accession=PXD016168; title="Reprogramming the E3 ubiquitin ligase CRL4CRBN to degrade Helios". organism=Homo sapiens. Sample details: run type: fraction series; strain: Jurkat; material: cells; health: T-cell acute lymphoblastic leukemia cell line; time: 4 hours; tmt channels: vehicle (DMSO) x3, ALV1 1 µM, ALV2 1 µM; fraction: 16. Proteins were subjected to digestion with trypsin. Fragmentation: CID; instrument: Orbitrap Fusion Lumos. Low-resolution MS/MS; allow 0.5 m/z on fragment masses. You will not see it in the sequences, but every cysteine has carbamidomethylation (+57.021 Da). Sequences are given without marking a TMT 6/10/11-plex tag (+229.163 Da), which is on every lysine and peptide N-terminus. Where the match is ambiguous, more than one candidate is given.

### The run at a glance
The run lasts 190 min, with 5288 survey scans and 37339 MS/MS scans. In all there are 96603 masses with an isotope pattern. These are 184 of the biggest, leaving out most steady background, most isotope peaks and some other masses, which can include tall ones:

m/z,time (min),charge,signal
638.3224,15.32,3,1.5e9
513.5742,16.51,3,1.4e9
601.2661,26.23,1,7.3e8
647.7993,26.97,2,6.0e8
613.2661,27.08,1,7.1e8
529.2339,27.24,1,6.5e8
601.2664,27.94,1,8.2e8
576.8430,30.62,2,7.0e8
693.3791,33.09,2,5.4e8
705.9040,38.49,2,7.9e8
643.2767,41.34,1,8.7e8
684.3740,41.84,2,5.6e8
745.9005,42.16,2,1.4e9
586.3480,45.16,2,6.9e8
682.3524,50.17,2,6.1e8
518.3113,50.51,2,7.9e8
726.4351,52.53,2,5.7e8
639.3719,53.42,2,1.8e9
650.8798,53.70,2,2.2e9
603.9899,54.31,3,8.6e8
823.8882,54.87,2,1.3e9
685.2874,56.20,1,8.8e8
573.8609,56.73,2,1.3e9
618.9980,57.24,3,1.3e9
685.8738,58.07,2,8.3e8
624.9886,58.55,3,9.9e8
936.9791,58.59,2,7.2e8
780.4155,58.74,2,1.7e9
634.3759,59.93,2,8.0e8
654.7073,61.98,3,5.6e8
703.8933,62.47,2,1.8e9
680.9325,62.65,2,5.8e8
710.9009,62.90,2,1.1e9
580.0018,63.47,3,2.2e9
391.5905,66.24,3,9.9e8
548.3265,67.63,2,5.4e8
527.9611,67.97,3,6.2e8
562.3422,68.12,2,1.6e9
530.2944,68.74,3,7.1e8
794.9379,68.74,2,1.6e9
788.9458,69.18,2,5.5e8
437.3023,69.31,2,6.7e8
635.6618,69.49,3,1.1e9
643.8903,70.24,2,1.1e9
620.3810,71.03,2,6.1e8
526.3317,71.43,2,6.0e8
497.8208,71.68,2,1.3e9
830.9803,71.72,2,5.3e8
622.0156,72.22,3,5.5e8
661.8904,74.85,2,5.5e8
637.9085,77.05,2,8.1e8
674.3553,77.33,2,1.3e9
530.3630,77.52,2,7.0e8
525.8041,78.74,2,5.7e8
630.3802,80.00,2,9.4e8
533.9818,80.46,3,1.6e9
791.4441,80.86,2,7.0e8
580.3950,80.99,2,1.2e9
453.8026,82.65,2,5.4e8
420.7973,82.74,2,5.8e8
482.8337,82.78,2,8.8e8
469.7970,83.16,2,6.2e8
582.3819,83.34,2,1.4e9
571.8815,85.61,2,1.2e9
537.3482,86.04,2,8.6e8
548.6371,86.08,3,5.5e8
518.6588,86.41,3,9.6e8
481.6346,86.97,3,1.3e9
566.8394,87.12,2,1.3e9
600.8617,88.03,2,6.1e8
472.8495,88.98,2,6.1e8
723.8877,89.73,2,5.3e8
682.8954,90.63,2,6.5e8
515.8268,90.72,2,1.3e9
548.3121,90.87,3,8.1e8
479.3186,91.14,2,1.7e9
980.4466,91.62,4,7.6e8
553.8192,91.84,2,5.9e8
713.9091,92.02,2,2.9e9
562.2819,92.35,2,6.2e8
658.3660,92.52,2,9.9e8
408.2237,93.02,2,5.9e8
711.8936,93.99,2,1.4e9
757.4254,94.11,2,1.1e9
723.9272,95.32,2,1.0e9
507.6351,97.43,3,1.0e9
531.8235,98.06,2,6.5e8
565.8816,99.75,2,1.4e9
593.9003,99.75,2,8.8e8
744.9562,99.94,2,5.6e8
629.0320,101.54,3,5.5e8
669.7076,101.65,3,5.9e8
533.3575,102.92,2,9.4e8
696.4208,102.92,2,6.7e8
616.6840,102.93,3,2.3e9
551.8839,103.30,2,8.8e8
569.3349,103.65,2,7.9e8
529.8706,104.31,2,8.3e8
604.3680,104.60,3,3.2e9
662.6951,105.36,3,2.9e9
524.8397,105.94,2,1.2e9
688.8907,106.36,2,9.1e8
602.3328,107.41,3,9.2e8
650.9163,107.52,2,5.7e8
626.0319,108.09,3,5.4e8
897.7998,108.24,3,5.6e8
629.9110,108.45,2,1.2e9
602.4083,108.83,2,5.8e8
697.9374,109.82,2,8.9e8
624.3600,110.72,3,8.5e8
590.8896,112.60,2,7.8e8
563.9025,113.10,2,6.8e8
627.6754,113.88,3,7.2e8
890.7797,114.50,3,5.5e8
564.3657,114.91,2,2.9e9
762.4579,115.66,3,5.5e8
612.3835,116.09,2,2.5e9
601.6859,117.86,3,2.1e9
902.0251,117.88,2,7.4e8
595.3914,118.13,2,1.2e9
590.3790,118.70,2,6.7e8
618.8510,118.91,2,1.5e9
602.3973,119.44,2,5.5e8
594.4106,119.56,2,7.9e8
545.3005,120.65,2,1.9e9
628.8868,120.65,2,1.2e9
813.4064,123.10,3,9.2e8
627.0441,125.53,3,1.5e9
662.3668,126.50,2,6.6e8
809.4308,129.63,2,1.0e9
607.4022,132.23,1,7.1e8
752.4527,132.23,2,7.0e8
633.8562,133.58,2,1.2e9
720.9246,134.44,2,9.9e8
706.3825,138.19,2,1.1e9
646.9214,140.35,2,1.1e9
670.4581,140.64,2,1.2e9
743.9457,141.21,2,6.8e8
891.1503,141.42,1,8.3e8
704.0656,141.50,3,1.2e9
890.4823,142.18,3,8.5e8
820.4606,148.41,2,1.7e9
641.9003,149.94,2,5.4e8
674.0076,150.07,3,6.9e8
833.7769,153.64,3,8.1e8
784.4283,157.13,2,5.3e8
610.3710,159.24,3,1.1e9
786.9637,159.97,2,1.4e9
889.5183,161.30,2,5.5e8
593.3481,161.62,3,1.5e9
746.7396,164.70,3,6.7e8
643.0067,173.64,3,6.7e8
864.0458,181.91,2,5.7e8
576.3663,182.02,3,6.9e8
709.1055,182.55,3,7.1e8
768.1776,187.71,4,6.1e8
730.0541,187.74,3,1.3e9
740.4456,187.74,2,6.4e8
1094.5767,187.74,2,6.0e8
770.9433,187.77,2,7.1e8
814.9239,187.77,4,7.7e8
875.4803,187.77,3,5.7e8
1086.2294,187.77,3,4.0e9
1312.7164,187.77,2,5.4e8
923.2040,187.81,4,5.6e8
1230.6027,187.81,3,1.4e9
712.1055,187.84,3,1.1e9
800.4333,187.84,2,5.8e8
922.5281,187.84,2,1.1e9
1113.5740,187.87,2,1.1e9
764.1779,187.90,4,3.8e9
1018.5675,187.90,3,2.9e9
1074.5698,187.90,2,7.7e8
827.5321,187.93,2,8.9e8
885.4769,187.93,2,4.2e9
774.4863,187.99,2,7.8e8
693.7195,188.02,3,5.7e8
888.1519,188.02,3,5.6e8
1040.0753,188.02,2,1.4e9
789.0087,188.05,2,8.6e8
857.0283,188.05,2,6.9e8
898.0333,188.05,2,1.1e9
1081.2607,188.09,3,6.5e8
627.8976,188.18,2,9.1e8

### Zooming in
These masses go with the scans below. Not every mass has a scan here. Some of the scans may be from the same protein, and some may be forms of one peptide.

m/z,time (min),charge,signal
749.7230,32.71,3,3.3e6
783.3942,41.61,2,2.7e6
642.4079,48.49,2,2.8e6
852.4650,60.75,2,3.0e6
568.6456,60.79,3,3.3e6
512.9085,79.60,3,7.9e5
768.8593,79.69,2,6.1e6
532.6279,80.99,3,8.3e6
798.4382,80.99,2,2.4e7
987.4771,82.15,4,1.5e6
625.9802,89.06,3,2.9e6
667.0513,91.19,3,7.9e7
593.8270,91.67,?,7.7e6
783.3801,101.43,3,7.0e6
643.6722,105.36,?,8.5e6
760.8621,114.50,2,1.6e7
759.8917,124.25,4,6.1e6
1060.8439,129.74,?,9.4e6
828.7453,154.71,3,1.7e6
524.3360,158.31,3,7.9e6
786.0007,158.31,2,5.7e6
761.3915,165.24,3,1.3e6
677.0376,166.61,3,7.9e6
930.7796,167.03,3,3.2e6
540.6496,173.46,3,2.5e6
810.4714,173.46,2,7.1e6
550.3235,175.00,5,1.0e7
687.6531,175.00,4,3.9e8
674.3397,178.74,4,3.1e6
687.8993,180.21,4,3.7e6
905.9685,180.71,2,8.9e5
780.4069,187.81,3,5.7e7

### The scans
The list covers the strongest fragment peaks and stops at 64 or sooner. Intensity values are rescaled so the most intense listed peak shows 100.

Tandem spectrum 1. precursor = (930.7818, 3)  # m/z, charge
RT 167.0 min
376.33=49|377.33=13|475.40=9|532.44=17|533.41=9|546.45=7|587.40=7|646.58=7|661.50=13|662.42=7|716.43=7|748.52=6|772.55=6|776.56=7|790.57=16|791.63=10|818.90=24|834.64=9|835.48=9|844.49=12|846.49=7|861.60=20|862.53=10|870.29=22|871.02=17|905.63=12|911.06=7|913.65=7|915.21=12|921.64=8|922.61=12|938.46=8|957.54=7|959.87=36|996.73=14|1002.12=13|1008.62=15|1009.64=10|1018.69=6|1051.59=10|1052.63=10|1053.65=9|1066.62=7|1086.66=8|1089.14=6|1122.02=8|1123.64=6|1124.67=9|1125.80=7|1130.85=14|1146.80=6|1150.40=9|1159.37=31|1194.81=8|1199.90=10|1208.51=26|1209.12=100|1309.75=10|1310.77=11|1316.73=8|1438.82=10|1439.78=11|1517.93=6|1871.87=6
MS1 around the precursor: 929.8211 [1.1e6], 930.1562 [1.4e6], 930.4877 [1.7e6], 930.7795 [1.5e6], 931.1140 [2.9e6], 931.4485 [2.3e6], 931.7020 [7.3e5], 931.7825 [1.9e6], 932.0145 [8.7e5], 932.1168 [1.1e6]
Peaks accounted for: 376.33 y1, 377.33 y1 iso1, 475.40 y2, 532.44 y3, 661.50 y4, 662.42 y4 iso1, 772.55 y5-H2O, 790.57 y5, 791.63 y5 iso1, 834.64 y14 2+ or b14 2+, 844.49 b6-NH3, 861.60 b6, 862.53 b6 iso1, 870.29 b15 2+, 921.64 y6, 1008.62 b7, 1009.64 b7 iso1, 1052.63 y7, 1208.51 b21 2+, 1309.75 b10, 1438.82 b11
Best hit: NSESTLFDSVEGDGAMMEEGVK
Reliability: 99%
Protein: Transcription termination factor 1 (TTF1, Q15361)

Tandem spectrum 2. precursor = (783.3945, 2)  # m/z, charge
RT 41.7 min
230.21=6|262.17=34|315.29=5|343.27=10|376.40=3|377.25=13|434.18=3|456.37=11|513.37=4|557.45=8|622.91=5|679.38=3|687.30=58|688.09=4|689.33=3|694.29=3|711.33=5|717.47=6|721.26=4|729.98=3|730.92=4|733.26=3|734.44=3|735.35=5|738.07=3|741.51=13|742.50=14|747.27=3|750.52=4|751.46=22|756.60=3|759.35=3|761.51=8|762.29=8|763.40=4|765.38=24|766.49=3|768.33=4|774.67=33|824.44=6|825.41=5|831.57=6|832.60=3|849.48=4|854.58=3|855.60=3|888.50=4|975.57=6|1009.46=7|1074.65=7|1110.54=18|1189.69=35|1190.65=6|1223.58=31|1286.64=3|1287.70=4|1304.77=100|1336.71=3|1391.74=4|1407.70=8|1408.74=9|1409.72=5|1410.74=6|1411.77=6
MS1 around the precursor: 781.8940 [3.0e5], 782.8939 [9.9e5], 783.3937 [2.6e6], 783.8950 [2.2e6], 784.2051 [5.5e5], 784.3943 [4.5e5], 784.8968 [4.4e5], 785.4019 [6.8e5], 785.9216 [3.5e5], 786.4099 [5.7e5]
Peaks accounted for: 262.17 y2, 315.29 a1, 343.27 b1, 377.25 y3, 456.37 b2, 557.45 b3, 735.35 y7, 774.67 precursor-H2O 2+, 831.57 b5, 832.60 b5 iso1, 849.48 y8, 888.50 b6, 975.57 b7, 1009.46 y9, 1074.65 b8, 1110.54 y10, 1189.69 b9, 1190.65 b9 iso1, 1223.58 y11, 1286.64 b10-H2O, 1287.70 b10-NH3, 1304.77 b10, 1391.74 b11
Best hit: ILTCNGSVDDSR
Reliability: 99%
Protein: Muskelin (MKLN1, Q9UL63)

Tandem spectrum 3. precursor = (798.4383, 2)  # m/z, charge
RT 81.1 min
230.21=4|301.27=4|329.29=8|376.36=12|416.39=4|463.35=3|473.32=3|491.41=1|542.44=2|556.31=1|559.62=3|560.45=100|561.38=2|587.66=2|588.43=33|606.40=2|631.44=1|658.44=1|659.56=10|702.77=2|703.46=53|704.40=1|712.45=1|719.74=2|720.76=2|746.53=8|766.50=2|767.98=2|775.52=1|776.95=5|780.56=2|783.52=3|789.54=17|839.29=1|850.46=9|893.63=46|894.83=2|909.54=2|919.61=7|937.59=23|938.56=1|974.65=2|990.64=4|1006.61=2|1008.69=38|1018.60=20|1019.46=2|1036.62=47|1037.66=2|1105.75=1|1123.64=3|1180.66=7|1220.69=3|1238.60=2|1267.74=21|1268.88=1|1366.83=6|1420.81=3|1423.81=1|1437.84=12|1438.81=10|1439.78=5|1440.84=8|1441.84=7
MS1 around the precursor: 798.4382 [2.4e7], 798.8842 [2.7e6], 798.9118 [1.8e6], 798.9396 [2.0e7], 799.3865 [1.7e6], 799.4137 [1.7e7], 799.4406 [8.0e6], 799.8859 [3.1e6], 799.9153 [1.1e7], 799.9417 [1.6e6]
Peaks accounted for: 301.27 a1, 329.29 b1, 376.36 y1, 416.39 b2, 463.35 y2, 473.32 b3, 542.44 y3-H2O, 560.45 y3, 561.38 y3 iso1, 588.43 b4, 659.56 y4, 703.46 b5, 704.40 b5 iso1, 746.53 y5, 789.54 precursor-H2O 2+, 850.46 b6, 893.63 y6, 919.61 b7-H2O, 937.59 b7, 938.56 b7 iso1, 990.64 y7-H2O, 1008.69 y7, 1018.60 b8-H2O, 1019.46 b8-H2O iso1, 1036.62 b8, 1037.66 b8 iso1, 1123.64 y8, 1180.66 y9, 1220.69 b10, 1267.74 y10, 1268.88 y10 iso1
Best hit: VSGDDFSVPSK
Reliability: 99%
Protein: Transcription termination factor 1 (TTF1, Q15361)

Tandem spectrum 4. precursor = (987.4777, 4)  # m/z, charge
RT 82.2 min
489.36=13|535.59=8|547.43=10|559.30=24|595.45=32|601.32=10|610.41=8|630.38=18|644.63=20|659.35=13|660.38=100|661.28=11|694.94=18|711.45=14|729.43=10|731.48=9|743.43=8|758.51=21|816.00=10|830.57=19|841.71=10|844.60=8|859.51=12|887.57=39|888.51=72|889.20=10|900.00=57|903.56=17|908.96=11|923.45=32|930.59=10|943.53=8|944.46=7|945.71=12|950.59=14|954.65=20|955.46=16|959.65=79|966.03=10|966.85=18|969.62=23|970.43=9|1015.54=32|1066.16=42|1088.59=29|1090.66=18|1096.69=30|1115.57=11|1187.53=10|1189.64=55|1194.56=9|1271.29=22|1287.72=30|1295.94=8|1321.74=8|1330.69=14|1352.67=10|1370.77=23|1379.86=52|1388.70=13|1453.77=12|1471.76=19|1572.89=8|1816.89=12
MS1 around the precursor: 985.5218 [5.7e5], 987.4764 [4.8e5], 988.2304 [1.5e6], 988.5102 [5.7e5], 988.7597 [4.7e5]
Peaks accounted for: 489.36 b3, 559.30 y5, 595.45 b11 2+, 644.63 y13 2+, 660.38 y6, 661.28 y6 iso1, 694.94 y14 2+, 758.51 b6, 903.56 y9, 908.96 b18 2+, 930.59 b8, 959.65 b19 2+, 966.85 y20 2+, 1015.54 y21 2+, 1066.16 y22 2+, 1088.59 b10, 1115.57 y23 2+, 1187.53 y25 2+, 1189.64 b11, 1271.29 b26-H2O 2+, 1287.72 y13, 1295.94 y27 2+, 1321.74 b27-H2O 2+, 1330.69 b27 2+, 1379.86 y29 2+, 1388.70 y14, 1816.89 b18
Best hit: SATPATDGSATPATDGSVTPATDGSITPATDGSVTPATDR
Reliability: 90%
Protein: CaM kinase-like vesicle-associated protein (CAMKV, Q8NCB2)

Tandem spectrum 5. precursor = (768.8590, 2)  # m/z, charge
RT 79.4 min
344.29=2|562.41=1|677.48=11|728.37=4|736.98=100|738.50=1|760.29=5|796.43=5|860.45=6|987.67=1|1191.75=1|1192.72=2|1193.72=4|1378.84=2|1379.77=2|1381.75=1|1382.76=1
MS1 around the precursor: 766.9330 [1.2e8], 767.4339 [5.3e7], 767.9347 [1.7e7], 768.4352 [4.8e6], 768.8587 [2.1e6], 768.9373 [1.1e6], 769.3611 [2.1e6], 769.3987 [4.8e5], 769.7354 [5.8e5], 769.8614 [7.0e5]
Peaks accounted for: 344.29 b1, 562.41 b3, 677.48 b4, 860.45 y6, 987.67 b6, 1193.72 y9
Best hit: NAFDYFNNM[Oxidation]R
Reliability: 90%
Protein: WD repeat-containing protein 44 (WDR44, Q5JSH3)

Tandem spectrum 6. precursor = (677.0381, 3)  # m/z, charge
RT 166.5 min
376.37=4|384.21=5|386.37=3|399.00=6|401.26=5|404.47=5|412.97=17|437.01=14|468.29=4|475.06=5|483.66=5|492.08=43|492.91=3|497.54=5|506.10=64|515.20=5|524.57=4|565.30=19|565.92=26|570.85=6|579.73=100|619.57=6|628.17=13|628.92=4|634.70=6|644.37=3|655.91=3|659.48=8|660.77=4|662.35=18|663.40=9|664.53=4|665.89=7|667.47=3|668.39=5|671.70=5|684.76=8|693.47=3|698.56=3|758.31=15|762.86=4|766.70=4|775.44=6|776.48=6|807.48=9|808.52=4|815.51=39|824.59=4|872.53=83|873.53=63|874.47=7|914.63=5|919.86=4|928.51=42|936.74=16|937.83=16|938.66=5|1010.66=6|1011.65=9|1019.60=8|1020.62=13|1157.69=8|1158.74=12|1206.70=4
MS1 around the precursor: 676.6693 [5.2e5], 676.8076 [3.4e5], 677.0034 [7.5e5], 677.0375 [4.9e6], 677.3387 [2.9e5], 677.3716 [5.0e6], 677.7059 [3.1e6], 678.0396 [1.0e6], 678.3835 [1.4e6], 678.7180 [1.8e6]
Peaks accounted for: 384.21 y3-NH3, 386.37 b1, 401.26 y3, 412.97 b5 2+, 437.01 y7 2+, 506.10 b6 2+, 515.20 y4, 565.30 b3-NH3, 579.73 b7 2+, 628.17 b8 2+, 644.37 y5-H2O, 662.35 y5, 663.40 y5 iso1, 684.76 b9 2+, 693.47 b4-NH3, 758.31 b10 2+ or y6-NH3, 775.44 y6, 807.48 b5-NH3, 808.52 b5-NH3 iso1, 824.59 b5, 872.53 y7, 1010.66 b6, 1019.60 y8, 1157.69 b7
Best hit: RVPQNWFPIFNPER
Reliability: 99%
Protein: Mitochondrial genome maintenance exonuclease 1 (MGME1, Q9BQP7)

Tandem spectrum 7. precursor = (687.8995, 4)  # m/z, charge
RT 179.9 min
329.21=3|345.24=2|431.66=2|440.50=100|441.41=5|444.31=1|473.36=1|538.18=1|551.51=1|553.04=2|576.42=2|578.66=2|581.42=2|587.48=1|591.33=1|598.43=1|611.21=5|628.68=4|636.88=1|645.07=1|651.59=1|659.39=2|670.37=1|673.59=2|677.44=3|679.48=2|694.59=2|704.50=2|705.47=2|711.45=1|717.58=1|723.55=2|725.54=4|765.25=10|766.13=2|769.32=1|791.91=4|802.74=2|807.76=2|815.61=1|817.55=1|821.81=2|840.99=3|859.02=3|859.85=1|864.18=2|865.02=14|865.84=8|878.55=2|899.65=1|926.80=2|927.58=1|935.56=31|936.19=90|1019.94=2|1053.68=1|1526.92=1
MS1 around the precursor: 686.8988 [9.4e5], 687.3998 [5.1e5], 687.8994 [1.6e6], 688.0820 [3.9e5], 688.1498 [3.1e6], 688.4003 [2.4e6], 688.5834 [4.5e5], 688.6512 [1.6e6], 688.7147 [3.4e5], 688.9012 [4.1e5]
Peaks accounted for: 329.21 y3, 440.50 y8 2+, 611.21 y11 2+, 704.50 b4, 765.25 b12 2+, 807.76 b20 3+, 821.81 b13 2+, 859.02 b22 3+, 935.56 b15 2+
Best hit: N[Deamidated]VFIIGATNRPDIIDPAILRPGR
Reliability: 98%
Protein: Transitional endoplasmic reticulum ATPase (VCP, P55072)

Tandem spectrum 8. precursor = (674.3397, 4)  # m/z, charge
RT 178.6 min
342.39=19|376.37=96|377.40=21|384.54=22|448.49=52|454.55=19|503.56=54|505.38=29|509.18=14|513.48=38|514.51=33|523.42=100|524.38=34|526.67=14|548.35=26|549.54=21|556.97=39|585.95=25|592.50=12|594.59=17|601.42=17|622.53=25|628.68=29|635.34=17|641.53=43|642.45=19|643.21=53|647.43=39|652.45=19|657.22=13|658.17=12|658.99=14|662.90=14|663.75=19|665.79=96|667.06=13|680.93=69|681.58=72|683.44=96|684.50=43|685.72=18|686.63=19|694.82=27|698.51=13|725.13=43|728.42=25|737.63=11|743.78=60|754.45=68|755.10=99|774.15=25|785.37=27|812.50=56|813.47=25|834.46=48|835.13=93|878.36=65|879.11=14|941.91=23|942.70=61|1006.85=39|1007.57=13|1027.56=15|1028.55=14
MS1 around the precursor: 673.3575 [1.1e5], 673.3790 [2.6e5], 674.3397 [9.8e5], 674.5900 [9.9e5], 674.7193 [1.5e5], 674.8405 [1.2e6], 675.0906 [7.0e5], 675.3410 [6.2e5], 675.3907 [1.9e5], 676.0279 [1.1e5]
Peaks accounted for: no assignments
Best hit: no reliable match

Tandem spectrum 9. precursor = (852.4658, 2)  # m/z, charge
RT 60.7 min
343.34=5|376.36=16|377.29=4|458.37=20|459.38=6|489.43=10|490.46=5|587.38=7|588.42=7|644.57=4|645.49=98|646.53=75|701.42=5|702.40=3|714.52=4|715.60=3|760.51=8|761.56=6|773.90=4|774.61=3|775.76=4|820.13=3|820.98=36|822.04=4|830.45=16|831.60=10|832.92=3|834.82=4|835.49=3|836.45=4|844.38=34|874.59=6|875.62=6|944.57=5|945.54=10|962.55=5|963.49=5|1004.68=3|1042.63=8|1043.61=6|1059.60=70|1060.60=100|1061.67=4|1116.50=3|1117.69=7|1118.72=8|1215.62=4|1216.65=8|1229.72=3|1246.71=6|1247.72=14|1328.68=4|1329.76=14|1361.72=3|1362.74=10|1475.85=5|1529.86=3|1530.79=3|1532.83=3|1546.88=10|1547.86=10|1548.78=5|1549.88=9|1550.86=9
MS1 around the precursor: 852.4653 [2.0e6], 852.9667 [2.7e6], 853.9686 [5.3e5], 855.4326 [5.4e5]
Peaks accounted for: 343.34 b1, 376.36 y1, 377.29 y1 iso1, 458.37 b2, 459.38 b2 iso1, 489.43 y2, 587.38 b3, 588.42 y3, 645.49 y4, 701.42 b4, 760.51 y5, 830.45 b5, 831.60 b5 iso1, 844.38 precursor-NH3 2+, 874.59 y6, 944.57 b6, 1042.63 b7-NH3, 1043.61 b7-NH3 iso1, 1059.60 b7, 1116.50 b8, 1117.69 y8, 1215.62 b9, 1229.72 y9-NH3, 1246.71 y9, 1328.68 b10, 1361.72 y10
Best hit: IDENENN[Deamidated]GVLK
Reliability: 99%
Protein: DDB1- and CUL4-associated factor 8 (DCAF8, Q5TAQ9)

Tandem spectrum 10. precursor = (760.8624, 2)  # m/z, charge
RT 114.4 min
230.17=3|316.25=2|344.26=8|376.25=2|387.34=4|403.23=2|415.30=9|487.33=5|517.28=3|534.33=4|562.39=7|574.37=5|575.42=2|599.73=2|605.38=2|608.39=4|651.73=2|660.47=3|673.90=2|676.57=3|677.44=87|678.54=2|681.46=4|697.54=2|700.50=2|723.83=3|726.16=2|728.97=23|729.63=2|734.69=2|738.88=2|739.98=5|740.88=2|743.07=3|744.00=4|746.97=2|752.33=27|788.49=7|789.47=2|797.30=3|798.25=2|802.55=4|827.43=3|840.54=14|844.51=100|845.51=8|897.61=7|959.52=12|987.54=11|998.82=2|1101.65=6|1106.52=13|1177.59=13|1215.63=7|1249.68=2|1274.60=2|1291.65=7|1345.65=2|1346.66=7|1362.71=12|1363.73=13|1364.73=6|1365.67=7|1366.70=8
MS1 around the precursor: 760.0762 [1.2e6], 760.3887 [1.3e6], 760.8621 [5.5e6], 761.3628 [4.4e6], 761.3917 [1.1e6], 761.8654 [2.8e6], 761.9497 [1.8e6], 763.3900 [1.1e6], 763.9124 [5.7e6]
Relative to scan 5, this peptide measures about 15.99 Da lighter. Shared peaks include that scan's b1, b3, b4 and b6. Shifted by that mass: that scan's y6 to 844.51, y9 to 1177.59.
Peaks accounted for: 316.25 a1, 344.26 b1, 387.34 a2, 403.23 y3-NH3, 415.30 b2, 517.28 y4-NH3, 534.33 y4, 562.39 b3, 660.47 b4-NH3, 677.44 b4, 678.54 b4 iso1, 681.46 y5, 827.43 y6-NH3, 840.54 b5, 844.51 y6, 845.51 y6 iso1, 959.52 y7, 987.54 b6, 1101.65 b7, 1106.52 y8, 1177.59 y9, 1215.63 b8, 1346.66 b9
Best hit: NAFDYFNNMR
Reliability: 99%
Protein: WD repeat-containing protein 44 (WDR44, Q5JSH3)

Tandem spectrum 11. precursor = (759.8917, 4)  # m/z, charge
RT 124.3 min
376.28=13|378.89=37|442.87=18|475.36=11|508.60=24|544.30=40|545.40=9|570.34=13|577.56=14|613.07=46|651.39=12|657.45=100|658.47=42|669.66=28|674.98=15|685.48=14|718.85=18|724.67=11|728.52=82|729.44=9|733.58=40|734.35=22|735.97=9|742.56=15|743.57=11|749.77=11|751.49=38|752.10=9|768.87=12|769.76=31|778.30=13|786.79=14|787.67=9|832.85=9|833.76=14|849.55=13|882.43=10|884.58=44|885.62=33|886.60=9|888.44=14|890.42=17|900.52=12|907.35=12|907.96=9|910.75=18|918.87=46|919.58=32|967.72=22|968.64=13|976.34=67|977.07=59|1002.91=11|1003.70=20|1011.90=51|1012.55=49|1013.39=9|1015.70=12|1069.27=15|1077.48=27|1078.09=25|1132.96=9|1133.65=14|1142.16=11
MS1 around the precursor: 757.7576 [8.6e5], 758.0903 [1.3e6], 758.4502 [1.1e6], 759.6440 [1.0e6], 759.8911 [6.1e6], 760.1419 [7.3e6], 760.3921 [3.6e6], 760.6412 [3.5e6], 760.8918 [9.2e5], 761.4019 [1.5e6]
Peaks accounted for: 376.28 y1, 544.30 b3, 545.40 b3 iso1, 570.34 y3, 577.56 y8 2+, 613.07 y15 3+ or y9 2+, 657.45 b4, 658.47 b4 iso1, 669.66 y10 2+, 674.98 y17 3+, 685.48 y4, 733.58 y11 2+, 768.87 y12 2+, 786.79 b13 2+, 832.85 y13 2+, 884.58 b6, 907.35 b15 2+, 918.87 y15 2+, 976.34 y16 2+, 1011.90 y17 2+, 1015.70 b7
Best hit: ENALVQMADGNQAQLAMSHLN[Deamidated]GHK
Reliability: 95%
Protein: Polypyrimidine tract-binding protein 1 (PTBP1, P26599)

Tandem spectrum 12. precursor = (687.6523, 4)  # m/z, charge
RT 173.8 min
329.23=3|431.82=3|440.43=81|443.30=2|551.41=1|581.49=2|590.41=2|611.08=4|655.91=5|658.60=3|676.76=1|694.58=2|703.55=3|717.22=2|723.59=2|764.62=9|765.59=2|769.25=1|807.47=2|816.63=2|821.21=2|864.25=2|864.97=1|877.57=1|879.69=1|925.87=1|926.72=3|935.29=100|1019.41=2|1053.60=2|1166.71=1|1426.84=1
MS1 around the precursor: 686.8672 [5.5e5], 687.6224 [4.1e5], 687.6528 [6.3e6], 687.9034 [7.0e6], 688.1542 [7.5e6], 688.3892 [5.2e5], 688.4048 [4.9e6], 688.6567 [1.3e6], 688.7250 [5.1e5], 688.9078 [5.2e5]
Compared with scan 7, this peptide measures about 0.99 Da lighter. The peaks in common include scan 7's b15 2+, y3, y8 2+ and y11 2+.
Peaks accounted for: 329.23 y3, 440.43 y8 2+, 443.30 b2, 581.49 y5-NH3, 590.41 b3, 611.08 y11 2+, 658.60 b10 2+, 703.55 b4, 717.22 y13 2+, 764.62 b12 2+, 821.21 b13 2+, 935.29 b15 2+
Best hit: NVFIIGATNRPDIIDPAILRPGR
Reliability: 99%
Protein: Transitional endoplasmic reticulum ATPase (VCP, P55072)

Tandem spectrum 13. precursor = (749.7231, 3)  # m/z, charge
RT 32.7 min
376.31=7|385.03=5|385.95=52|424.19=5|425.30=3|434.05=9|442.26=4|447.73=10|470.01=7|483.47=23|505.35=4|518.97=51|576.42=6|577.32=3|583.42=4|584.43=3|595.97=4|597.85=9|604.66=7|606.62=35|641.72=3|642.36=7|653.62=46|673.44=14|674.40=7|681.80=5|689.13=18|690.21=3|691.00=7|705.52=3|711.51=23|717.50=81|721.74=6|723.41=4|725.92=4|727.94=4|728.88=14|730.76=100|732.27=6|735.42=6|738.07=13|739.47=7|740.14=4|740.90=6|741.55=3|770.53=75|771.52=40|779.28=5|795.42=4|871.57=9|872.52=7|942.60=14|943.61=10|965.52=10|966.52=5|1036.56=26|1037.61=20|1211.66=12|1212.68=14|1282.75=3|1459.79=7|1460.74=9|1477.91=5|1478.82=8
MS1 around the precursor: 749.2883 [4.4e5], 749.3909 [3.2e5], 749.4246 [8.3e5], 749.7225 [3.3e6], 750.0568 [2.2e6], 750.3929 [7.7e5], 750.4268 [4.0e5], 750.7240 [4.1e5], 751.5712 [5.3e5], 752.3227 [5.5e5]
Peaks accounted for: 376.31 y1, 385.95 y5 2+, 447.73 b5 2+, 470.01 b7-H3PO4 2+, 483.47 b6 2+, 505.35 y2, 518.97 b7 2+, 576.42 y3, 583.42 b3-H3PO4, 595.97 b9 2+, 606.62 y10 2+, 653.62 b10 2+, 673.44 y4, 674.40 y4 iso1, 689.13 b11 2+, 717.50 precursor-H3PO4 3+, 770.53 y5, 771.52 y5 iso1, 795.42 b4, 871.57 y6, 942.60 y7, 943.61 y7 iso1, 965.52 b6, 966.52 b6 iso1, 1036.56 b7, 1037.61 b7 iso1, 1211.66 y10, 1282.75 y11, 1459.79 b12-H2O, 1460.74 b12-NH3
Best hit: RQS[Phospho]NVAAPGDATPPAEK
Reliability: 60%
Protein: Serine/threonine-protein phosphatase 1 regulatory subunit 10 (PPP1R10, Q96QC0), if the peptide is right

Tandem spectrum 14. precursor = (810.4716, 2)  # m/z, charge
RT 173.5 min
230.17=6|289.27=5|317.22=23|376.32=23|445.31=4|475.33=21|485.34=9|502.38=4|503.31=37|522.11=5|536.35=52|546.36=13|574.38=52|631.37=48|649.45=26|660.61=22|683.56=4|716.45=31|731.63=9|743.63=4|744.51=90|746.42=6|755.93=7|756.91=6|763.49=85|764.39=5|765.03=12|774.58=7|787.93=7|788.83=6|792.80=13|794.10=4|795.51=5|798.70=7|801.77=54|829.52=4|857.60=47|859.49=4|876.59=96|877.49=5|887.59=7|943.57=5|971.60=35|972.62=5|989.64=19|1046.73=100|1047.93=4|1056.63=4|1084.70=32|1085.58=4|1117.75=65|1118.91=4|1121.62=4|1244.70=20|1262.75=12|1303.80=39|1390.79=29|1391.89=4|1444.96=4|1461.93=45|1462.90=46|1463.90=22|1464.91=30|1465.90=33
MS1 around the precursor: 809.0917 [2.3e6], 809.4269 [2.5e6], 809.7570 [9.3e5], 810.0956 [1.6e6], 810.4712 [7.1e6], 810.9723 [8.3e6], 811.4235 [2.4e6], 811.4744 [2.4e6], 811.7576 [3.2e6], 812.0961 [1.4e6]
Peaks accounted for: 289.27 a1, 317.22 b1, 376.32 y1, 475.33 a2, 485.34 b2-H2O, 503.31 b2, 536.35 y2, 546.36 a3, 574.38 b3, 631.37 b4, 649.45 y3, 744.51 b5, 746.42 y4-NH3, 763.49 y4, 764.39 y4 iso1, 801.77 precursor-H2O 2+, 829.52 a6, 857.60 b6, 859.49 y5-NH3, 876.59 y5, 877.49 y5 iso1, 943.57 a7, 971.60 b7, 989.64 y6, 1046.73 y7, 1047.93 y7 iso1, 1056.63 a8, 1084.70 b8, 1085.58 b8 iso1, 1117.75 y8, 1118.91 y8 iso1, 1244.70 b9, 1303.80 y9
Best hit: SWAGIINLCK
Reliability: 99%
Protein: Rapamycin-insensitive companion of mTOR (RICTOR, Q6R327)

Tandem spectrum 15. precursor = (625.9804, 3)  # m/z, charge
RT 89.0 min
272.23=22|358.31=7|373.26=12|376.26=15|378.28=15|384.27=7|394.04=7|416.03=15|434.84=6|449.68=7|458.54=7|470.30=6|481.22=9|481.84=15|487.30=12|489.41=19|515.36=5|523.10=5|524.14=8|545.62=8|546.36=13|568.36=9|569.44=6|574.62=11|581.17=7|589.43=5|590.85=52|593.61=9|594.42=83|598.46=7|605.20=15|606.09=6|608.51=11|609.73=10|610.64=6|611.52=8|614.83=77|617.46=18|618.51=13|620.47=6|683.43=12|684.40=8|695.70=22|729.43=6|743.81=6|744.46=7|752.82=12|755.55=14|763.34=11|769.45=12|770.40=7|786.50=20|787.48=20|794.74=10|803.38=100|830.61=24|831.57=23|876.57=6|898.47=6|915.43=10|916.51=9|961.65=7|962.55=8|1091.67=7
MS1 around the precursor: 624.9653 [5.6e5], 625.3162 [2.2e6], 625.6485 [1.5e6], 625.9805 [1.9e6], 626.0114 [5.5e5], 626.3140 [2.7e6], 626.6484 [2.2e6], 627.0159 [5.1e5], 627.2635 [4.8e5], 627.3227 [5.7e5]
Peaks accounted for: 272.23 y2, 358.31 b1, 373.26 y3, 458.54 y8 2+, 470.30 y4-NH3, 487.30 y4, 568.36 b3, 574.62 b8 2+, 683.43 b4, 695.70 b10 2+, 729.43 y6, 786.50 y7, 803.38 b12 2+, 830.61 b5, 898.47 y8-NH3, 915.43 y8, 961.65 b6
Best hit: QPLDFMEGNQNTPR
Reliability: 99%
Protein: Inactive phospholipase C-like protein 1 (PLCL1, Q15111)

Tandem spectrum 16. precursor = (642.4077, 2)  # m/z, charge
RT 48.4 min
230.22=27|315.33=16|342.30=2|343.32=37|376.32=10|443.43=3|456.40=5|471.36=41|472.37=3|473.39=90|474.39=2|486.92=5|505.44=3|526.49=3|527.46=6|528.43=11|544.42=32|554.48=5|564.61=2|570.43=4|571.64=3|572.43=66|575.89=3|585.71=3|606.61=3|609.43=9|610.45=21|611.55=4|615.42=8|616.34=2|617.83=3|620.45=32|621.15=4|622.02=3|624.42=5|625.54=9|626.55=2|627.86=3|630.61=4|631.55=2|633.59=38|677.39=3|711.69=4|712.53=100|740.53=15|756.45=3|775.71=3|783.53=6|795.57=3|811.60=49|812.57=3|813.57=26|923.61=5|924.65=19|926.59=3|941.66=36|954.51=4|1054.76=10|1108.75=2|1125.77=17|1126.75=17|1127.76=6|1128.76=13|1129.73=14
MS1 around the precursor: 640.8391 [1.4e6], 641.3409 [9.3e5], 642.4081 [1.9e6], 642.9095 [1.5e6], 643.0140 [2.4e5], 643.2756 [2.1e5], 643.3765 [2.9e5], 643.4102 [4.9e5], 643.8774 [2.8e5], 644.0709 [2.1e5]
Peaks accounted for: 315.33 a1, 343.32 b1, 376.32 y1, 443.43 a2, 456.40 y2-NH3, 471.36 b2, 472.37 b2 iso1, 473.39 y2, 474.39 y2 iso1, 526.49 y3-H2O, 527.46 y3-NH3, 544.42 y3 or a3, 554.48 b3-H2O, 572.43 b3, 615.42 y4, 616.34 y4 iso1, 633.59 precursor-H2O 2+, 712.53 y5, 740.53 b5, 783.53 a6, 795.57 y6-H2O, 811.60 b6, 812.57 b6 iso1, 813.57 y6, 923.61 y7-H2O, 924.65 y7-NH3, 941.66 y7
Best hit: IQTPAAPK
Reliability: 99%
Protein: Transcription termination factor 1 (TTF1, Q15361)

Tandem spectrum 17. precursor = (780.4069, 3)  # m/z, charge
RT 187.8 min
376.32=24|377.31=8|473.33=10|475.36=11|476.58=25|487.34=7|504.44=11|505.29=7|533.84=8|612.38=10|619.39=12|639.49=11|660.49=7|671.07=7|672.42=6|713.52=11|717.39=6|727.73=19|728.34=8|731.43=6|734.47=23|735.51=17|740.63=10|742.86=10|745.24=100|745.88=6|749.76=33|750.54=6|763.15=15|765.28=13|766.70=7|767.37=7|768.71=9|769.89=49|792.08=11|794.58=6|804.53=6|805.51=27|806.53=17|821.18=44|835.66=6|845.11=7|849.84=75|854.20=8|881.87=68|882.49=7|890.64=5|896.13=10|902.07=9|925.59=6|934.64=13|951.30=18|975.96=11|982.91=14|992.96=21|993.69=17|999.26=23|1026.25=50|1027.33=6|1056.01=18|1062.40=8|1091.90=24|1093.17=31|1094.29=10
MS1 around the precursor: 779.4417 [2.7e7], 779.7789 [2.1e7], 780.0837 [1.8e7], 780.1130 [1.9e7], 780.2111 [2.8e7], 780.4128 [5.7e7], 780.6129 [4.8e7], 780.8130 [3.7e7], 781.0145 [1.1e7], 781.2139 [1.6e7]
Peaks accounted for: no assignments
Best hit: unidentified

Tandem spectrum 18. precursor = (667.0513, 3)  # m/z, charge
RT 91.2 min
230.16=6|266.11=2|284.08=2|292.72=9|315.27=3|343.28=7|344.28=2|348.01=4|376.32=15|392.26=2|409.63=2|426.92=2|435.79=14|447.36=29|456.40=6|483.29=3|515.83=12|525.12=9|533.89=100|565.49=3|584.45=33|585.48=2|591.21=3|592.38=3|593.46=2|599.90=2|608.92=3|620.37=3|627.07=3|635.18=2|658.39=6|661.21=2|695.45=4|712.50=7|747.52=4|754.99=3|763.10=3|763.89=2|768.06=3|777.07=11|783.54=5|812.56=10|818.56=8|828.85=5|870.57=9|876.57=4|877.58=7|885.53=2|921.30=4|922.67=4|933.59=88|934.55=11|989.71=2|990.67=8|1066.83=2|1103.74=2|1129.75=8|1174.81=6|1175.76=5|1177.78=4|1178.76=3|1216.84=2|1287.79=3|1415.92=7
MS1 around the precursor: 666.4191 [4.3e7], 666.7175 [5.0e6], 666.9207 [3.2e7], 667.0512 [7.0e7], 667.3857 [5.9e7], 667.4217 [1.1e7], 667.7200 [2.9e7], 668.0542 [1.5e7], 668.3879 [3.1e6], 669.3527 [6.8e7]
Peaks accounted for: 292.72 y3 2+ or b3 2+, 315.27 a1, 343.28 b1, 376.32 y1, 392.26 y5 2+, 435.79 y6 2+, 447.36 y2, 456.40 b2, 515.83 b7 2+, 525.12 y8-H2O 2+, 533.89 y8 2+, 565.49 b8 2+, 584.45 y3 or b3, 608.92 b9 2+, 627.07 y10 2+, 695.45 y4-NH3, 712.50 y4, 747.52 b4, 768.06 b12-H2O 2+, 777.07 b12 2+, 783.54 y5, 812.56 b13 2+, 818.56 b5, 870.57 y6, 933.59 b6, 934.55 b6 iso1, 1066.83 y8, 1129.75 b8, 1216.84 b9, 1287.79 b10
Best hit: LLQYADPVSAQHAK
Reliability: 99%
Protein: Polypyrimidine tract-binding protein 1 (PTBP1, P26599)

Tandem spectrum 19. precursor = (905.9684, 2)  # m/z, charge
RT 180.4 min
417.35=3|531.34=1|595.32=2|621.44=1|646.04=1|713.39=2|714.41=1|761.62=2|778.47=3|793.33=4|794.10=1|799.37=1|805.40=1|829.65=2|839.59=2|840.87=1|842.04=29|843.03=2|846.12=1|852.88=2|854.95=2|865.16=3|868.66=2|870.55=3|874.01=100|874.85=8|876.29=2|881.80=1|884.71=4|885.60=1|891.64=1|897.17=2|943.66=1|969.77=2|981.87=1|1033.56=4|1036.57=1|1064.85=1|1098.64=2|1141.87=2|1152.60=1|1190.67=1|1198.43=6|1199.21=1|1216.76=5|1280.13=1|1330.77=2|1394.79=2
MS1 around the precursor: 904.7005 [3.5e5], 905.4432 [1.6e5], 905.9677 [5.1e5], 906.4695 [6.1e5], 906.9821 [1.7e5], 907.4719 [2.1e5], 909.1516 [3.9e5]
Peaks accounted for: 417.35 y3, 778.47 y6, 897.17 precursor-H2O 2+, 1033.56 b7, 1216.76 y10, 1394.79 b10
Best hit: M[Oxidation]AFPLLDM[Oxidation]VDLER
Reliability: 90%
Protein: Haloacid dehalogenase-like hydrolase domain-containing 5 (HDHD5, Q9BXW7)

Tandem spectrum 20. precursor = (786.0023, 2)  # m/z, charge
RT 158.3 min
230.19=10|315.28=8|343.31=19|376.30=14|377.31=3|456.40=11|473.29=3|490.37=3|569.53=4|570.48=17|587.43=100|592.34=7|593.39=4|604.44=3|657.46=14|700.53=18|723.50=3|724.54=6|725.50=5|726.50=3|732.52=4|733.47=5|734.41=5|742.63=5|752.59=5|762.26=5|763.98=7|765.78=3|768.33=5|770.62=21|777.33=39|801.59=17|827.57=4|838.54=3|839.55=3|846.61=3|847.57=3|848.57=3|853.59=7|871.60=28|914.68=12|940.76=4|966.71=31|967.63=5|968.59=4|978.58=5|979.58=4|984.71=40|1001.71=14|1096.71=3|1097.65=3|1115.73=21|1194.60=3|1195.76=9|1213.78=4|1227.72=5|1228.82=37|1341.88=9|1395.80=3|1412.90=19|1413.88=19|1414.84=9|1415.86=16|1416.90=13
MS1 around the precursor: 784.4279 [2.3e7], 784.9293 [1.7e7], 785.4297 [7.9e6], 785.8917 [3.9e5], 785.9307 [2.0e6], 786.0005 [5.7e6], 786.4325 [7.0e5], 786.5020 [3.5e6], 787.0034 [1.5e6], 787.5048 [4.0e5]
Peaks accounted for: 315.28 a1, 343.31 b1, 376.30 y1, 377.31 y1 iso1, 456.40 b2, 473.29 y2-NH3, 490.37 y2, 570.48 b3, 587.43 y3, 657.46 b4, 700.53 y4, 742.63 a5, 752.59 b5-H2O, 770.62 b5, 777.33 precursor-H2O 2+, 801.59 y5, 853.59 b6-H2O, 871.60 b6, 914.68 y6, 966.71 b7-H2O, 984.71 b7, 1001.71 y7, 1097.65 y8-H2O, 1115.73 y8, 1195.76 b9, 1228.82 y9
Best hit: ILNSLTLPNK
Reliability: 99%
Protein: Rapamycin-insensitive companion of mTOR (RICTOR, Q6R327)

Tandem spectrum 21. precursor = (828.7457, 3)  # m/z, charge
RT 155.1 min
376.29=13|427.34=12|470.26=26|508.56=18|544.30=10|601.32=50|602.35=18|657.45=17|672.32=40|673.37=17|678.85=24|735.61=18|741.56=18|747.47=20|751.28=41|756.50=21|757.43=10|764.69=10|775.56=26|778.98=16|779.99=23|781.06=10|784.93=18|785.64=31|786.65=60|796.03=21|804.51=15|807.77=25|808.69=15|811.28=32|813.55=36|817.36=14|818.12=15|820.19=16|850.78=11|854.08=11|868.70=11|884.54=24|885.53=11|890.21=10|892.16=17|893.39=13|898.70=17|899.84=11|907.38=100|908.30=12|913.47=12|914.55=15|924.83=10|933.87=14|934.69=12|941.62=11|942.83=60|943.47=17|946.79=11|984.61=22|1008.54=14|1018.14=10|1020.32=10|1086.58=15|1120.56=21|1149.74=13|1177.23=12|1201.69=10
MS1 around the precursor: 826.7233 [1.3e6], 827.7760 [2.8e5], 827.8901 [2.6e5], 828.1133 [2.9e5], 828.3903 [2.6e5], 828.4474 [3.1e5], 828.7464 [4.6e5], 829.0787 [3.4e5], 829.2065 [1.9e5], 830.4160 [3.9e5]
Against scan 11, this peptide measures about 552.32 Da lighter. Recurring here: scan 11's b3, b4, b6, b13 2+ and b15 2+. Moved by the same mass, divided by the ion's charge: that scan's y17 2+ to 735.61 (y14 2+ here).
Peaks accounted for: 470.26 y4, 544.30 b3, 601.32 y5, 602.35 y5 iso1, 657.45 b4, 672.32 y6, 673.37 y6 iso1, 735.61 y14 2+, 751.28 b12 2+, 756.50 b5, 757.43 b5 iso1, 786.65 b13 2+, 884.54 b6, 885.53 b6 iso1, 907.38 b15 2+, 913.47 y8, 914.55 y17 2+, 942.83 b16 2+, 984.61 y9, 1086.58 b8, 1201.69 b9
Best hit: ENALVQMADGNQAQLAMSHLN
Reliability: 99%
Protein: Polypyrimidine tract-binding protein 1 (PTBP1, P26599)

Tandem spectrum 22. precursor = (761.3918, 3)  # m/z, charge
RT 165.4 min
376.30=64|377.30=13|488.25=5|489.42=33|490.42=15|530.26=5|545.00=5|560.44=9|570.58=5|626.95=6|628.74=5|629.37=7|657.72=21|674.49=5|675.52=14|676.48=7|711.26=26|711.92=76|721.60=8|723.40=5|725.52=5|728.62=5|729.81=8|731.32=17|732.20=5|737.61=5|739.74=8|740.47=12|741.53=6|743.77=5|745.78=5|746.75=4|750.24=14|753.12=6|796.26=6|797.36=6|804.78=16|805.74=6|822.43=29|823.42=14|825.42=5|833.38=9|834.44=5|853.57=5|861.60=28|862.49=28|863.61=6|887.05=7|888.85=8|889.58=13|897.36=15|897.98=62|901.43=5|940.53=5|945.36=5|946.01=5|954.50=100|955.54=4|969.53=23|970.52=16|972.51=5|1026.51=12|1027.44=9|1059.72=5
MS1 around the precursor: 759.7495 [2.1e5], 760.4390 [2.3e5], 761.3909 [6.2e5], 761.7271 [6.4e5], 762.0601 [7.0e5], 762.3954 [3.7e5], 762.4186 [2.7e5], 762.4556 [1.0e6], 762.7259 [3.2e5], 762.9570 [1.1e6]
Peaks accounted for: 376.30 y1, 377.30 y1 iso1, 489.42 y2, 545.00 y8 2+, 560.44 y3, 657.72 y11 2+, 675.52 y4, 676.48 y4 iso1, 711.26 b11 2+, 723.40 b4, 822.43 b5, 823.42 b5 iso1, 861.60 y6, 897.36 b15 2+, 969.53 b6, 970.52 b6 iso1, 1026.51 b7, 1027.44 b7 iso1
Best hit: SCDMVFGPANLGEDAIK
Reliability: 99%
Protein: Transient receptor potential cation channel subfamily M member 7 (TRPM7, Q96QT4)

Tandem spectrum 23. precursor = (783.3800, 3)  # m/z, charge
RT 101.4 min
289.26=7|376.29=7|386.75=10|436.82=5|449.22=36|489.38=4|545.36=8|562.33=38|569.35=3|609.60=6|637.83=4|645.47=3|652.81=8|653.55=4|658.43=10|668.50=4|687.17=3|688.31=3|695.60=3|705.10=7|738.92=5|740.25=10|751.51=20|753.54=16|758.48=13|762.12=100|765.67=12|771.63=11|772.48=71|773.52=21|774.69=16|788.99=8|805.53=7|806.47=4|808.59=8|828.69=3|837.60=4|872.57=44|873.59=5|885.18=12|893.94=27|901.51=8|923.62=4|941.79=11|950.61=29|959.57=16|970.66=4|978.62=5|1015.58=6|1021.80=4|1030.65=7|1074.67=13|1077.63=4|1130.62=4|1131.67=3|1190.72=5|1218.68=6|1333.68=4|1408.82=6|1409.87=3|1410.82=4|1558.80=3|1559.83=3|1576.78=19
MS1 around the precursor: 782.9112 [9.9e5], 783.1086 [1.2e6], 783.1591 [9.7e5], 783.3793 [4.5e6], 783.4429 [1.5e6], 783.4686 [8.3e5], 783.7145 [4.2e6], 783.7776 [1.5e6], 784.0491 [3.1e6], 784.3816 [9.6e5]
Peaks accounted for: 386.75 y6 2+, 449.22 y3, 545.36 b3, 562.33 y4, 637.83 y11 2+, 658.43 b4 or y5-NH3, 695.60 y12 2+, 738.92 y13 2+, 772.48 y6, 872.57 b6, 873.59 b6 iso1, 885.18 b15-H2O 2+, 901.51 y7, 941.79 b16-H2O 2+, 950.61 b16 2+, 959.57 b7, 1015.58 y8, 1030.65 b17 2+, 1074.67 b8, 1130.62 y9, 1131.67 b9, 1218.68 b10, 1333.68 b11, 1576.78 b13
Best hit: SVELDVSDGSDNEPILCNR
Reliability: 99%
Protein: Inactive phospholipase C-like protein 1 (PLCL1, Q15111)

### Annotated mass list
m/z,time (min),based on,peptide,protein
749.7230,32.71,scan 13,RQS[Phospho]NVAAPGDATPPAEK (uncertain),"PPP1R10, if the peptide is right"
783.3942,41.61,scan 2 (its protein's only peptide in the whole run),ILTCNGSVDDSR,MKLN1 (rests on one peptide)
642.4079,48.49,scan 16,IQTPAAPK,TTF1
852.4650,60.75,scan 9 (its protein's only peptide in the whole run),IDENENN[Deamidated]GVLK,DCAF8 (rests on one peptide)
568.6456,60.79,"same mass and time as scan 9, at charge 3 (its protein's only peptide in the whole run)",IDENENN[Deamidated]GVLK,DCAF8 (rests on one peptide)
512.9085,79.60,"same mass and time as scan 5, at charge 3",NAFDYFNNM[Oxidation]R,WDR44
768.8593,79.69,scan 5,NAFDYFNNM[Oxidation]R,WDR44
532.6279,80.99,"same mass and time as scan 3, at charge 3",VSGDDFSVPSK,TTF1
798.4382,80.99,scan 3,VSGDDFSVPSK,TTF1
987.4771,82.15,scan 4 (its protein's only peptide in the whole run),SATPATDGSATPATDGSVTPATDGSITPATDGSVTPATDR,CAMKV (rests on one peptide)
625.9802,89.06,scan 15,QPLDFMEGNQNTPR,PLCL1
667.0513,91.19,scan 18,LLQYADPVSAQHAK,PTBP1
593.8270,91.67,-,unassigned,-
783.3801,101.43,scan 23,SVELDVSDGSDNEPILCNR,PLCL1
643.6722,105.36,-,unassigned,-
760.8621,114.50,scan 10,NAFDYFNNMR,WDR44
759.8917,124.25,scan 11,ENALVQMADGNQAQLAMSHLN[Deamidated]GHK,PTBP1
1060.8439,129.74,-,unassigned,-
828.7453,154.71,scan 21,ENALVQMADGNQAQLAMSHLN,PTBP1
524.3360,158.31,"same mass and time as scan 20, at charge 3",ILNSLTLPNK,RICTOR
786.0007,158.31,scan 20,ILNSLTLPNK,RICTOR
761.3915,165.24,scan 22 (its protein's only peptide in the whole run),SCDMVFGPANLGEDAIK,TRPM7 (rests on one peptide)
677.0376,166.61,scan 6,RVPQNWFPIFNPER,MGME1
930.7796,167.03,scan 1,NSESTLFDSVEGDGAMMEEGVK,TTF1
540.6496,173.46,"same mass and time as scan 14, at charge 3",SWAGIINLCK,RICTOR
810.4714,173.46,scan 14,SWAGIINLCK,RICTOR
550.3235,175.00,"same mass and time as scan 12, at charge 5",NVFIIGATNRPDIIDPAILRPGR,VCP
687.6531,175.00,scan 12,NVFIIGATNRPDIIDPAILRPGR,VCP
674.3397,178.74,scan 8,unassigned,-
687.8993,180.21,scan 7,N[Deamidated]VFIIGATNRPDIIDPAILRPGR,VCP
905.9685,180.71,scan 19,M[Oxidation]AFPLLDM[Oxidation]VDLER,HDHD5
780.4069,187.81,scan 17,unassigned,-

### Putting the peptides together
- Scans 1, 3 and 16: 3 peptides of Transcription termination factor 1 (TTF1, Q15361). These scans cover residues 402-434 and 850-857 of its 905 residues.
- Scans 11, 18 and 21: 3 peptides of Polypyrimidine tract-binding protein 1 (PTBP1, P26599). These scans cover residues 225-238 and 401-424 of its 557 residues.
- Scans 14 and 20: 2 peptides of Rapamycin-insensitive companion of mTOR (RICTOR, Q6R327). These scans cover residues 294-303 and 1098-1107 of its 1708 residues.
- Scans 15 and 23: 2 peptides of Inactive phospholipase C-like protein 1 (PLCL1, Q15111). These scans cover residues 227-240 and 441-459 of its 1095 residues.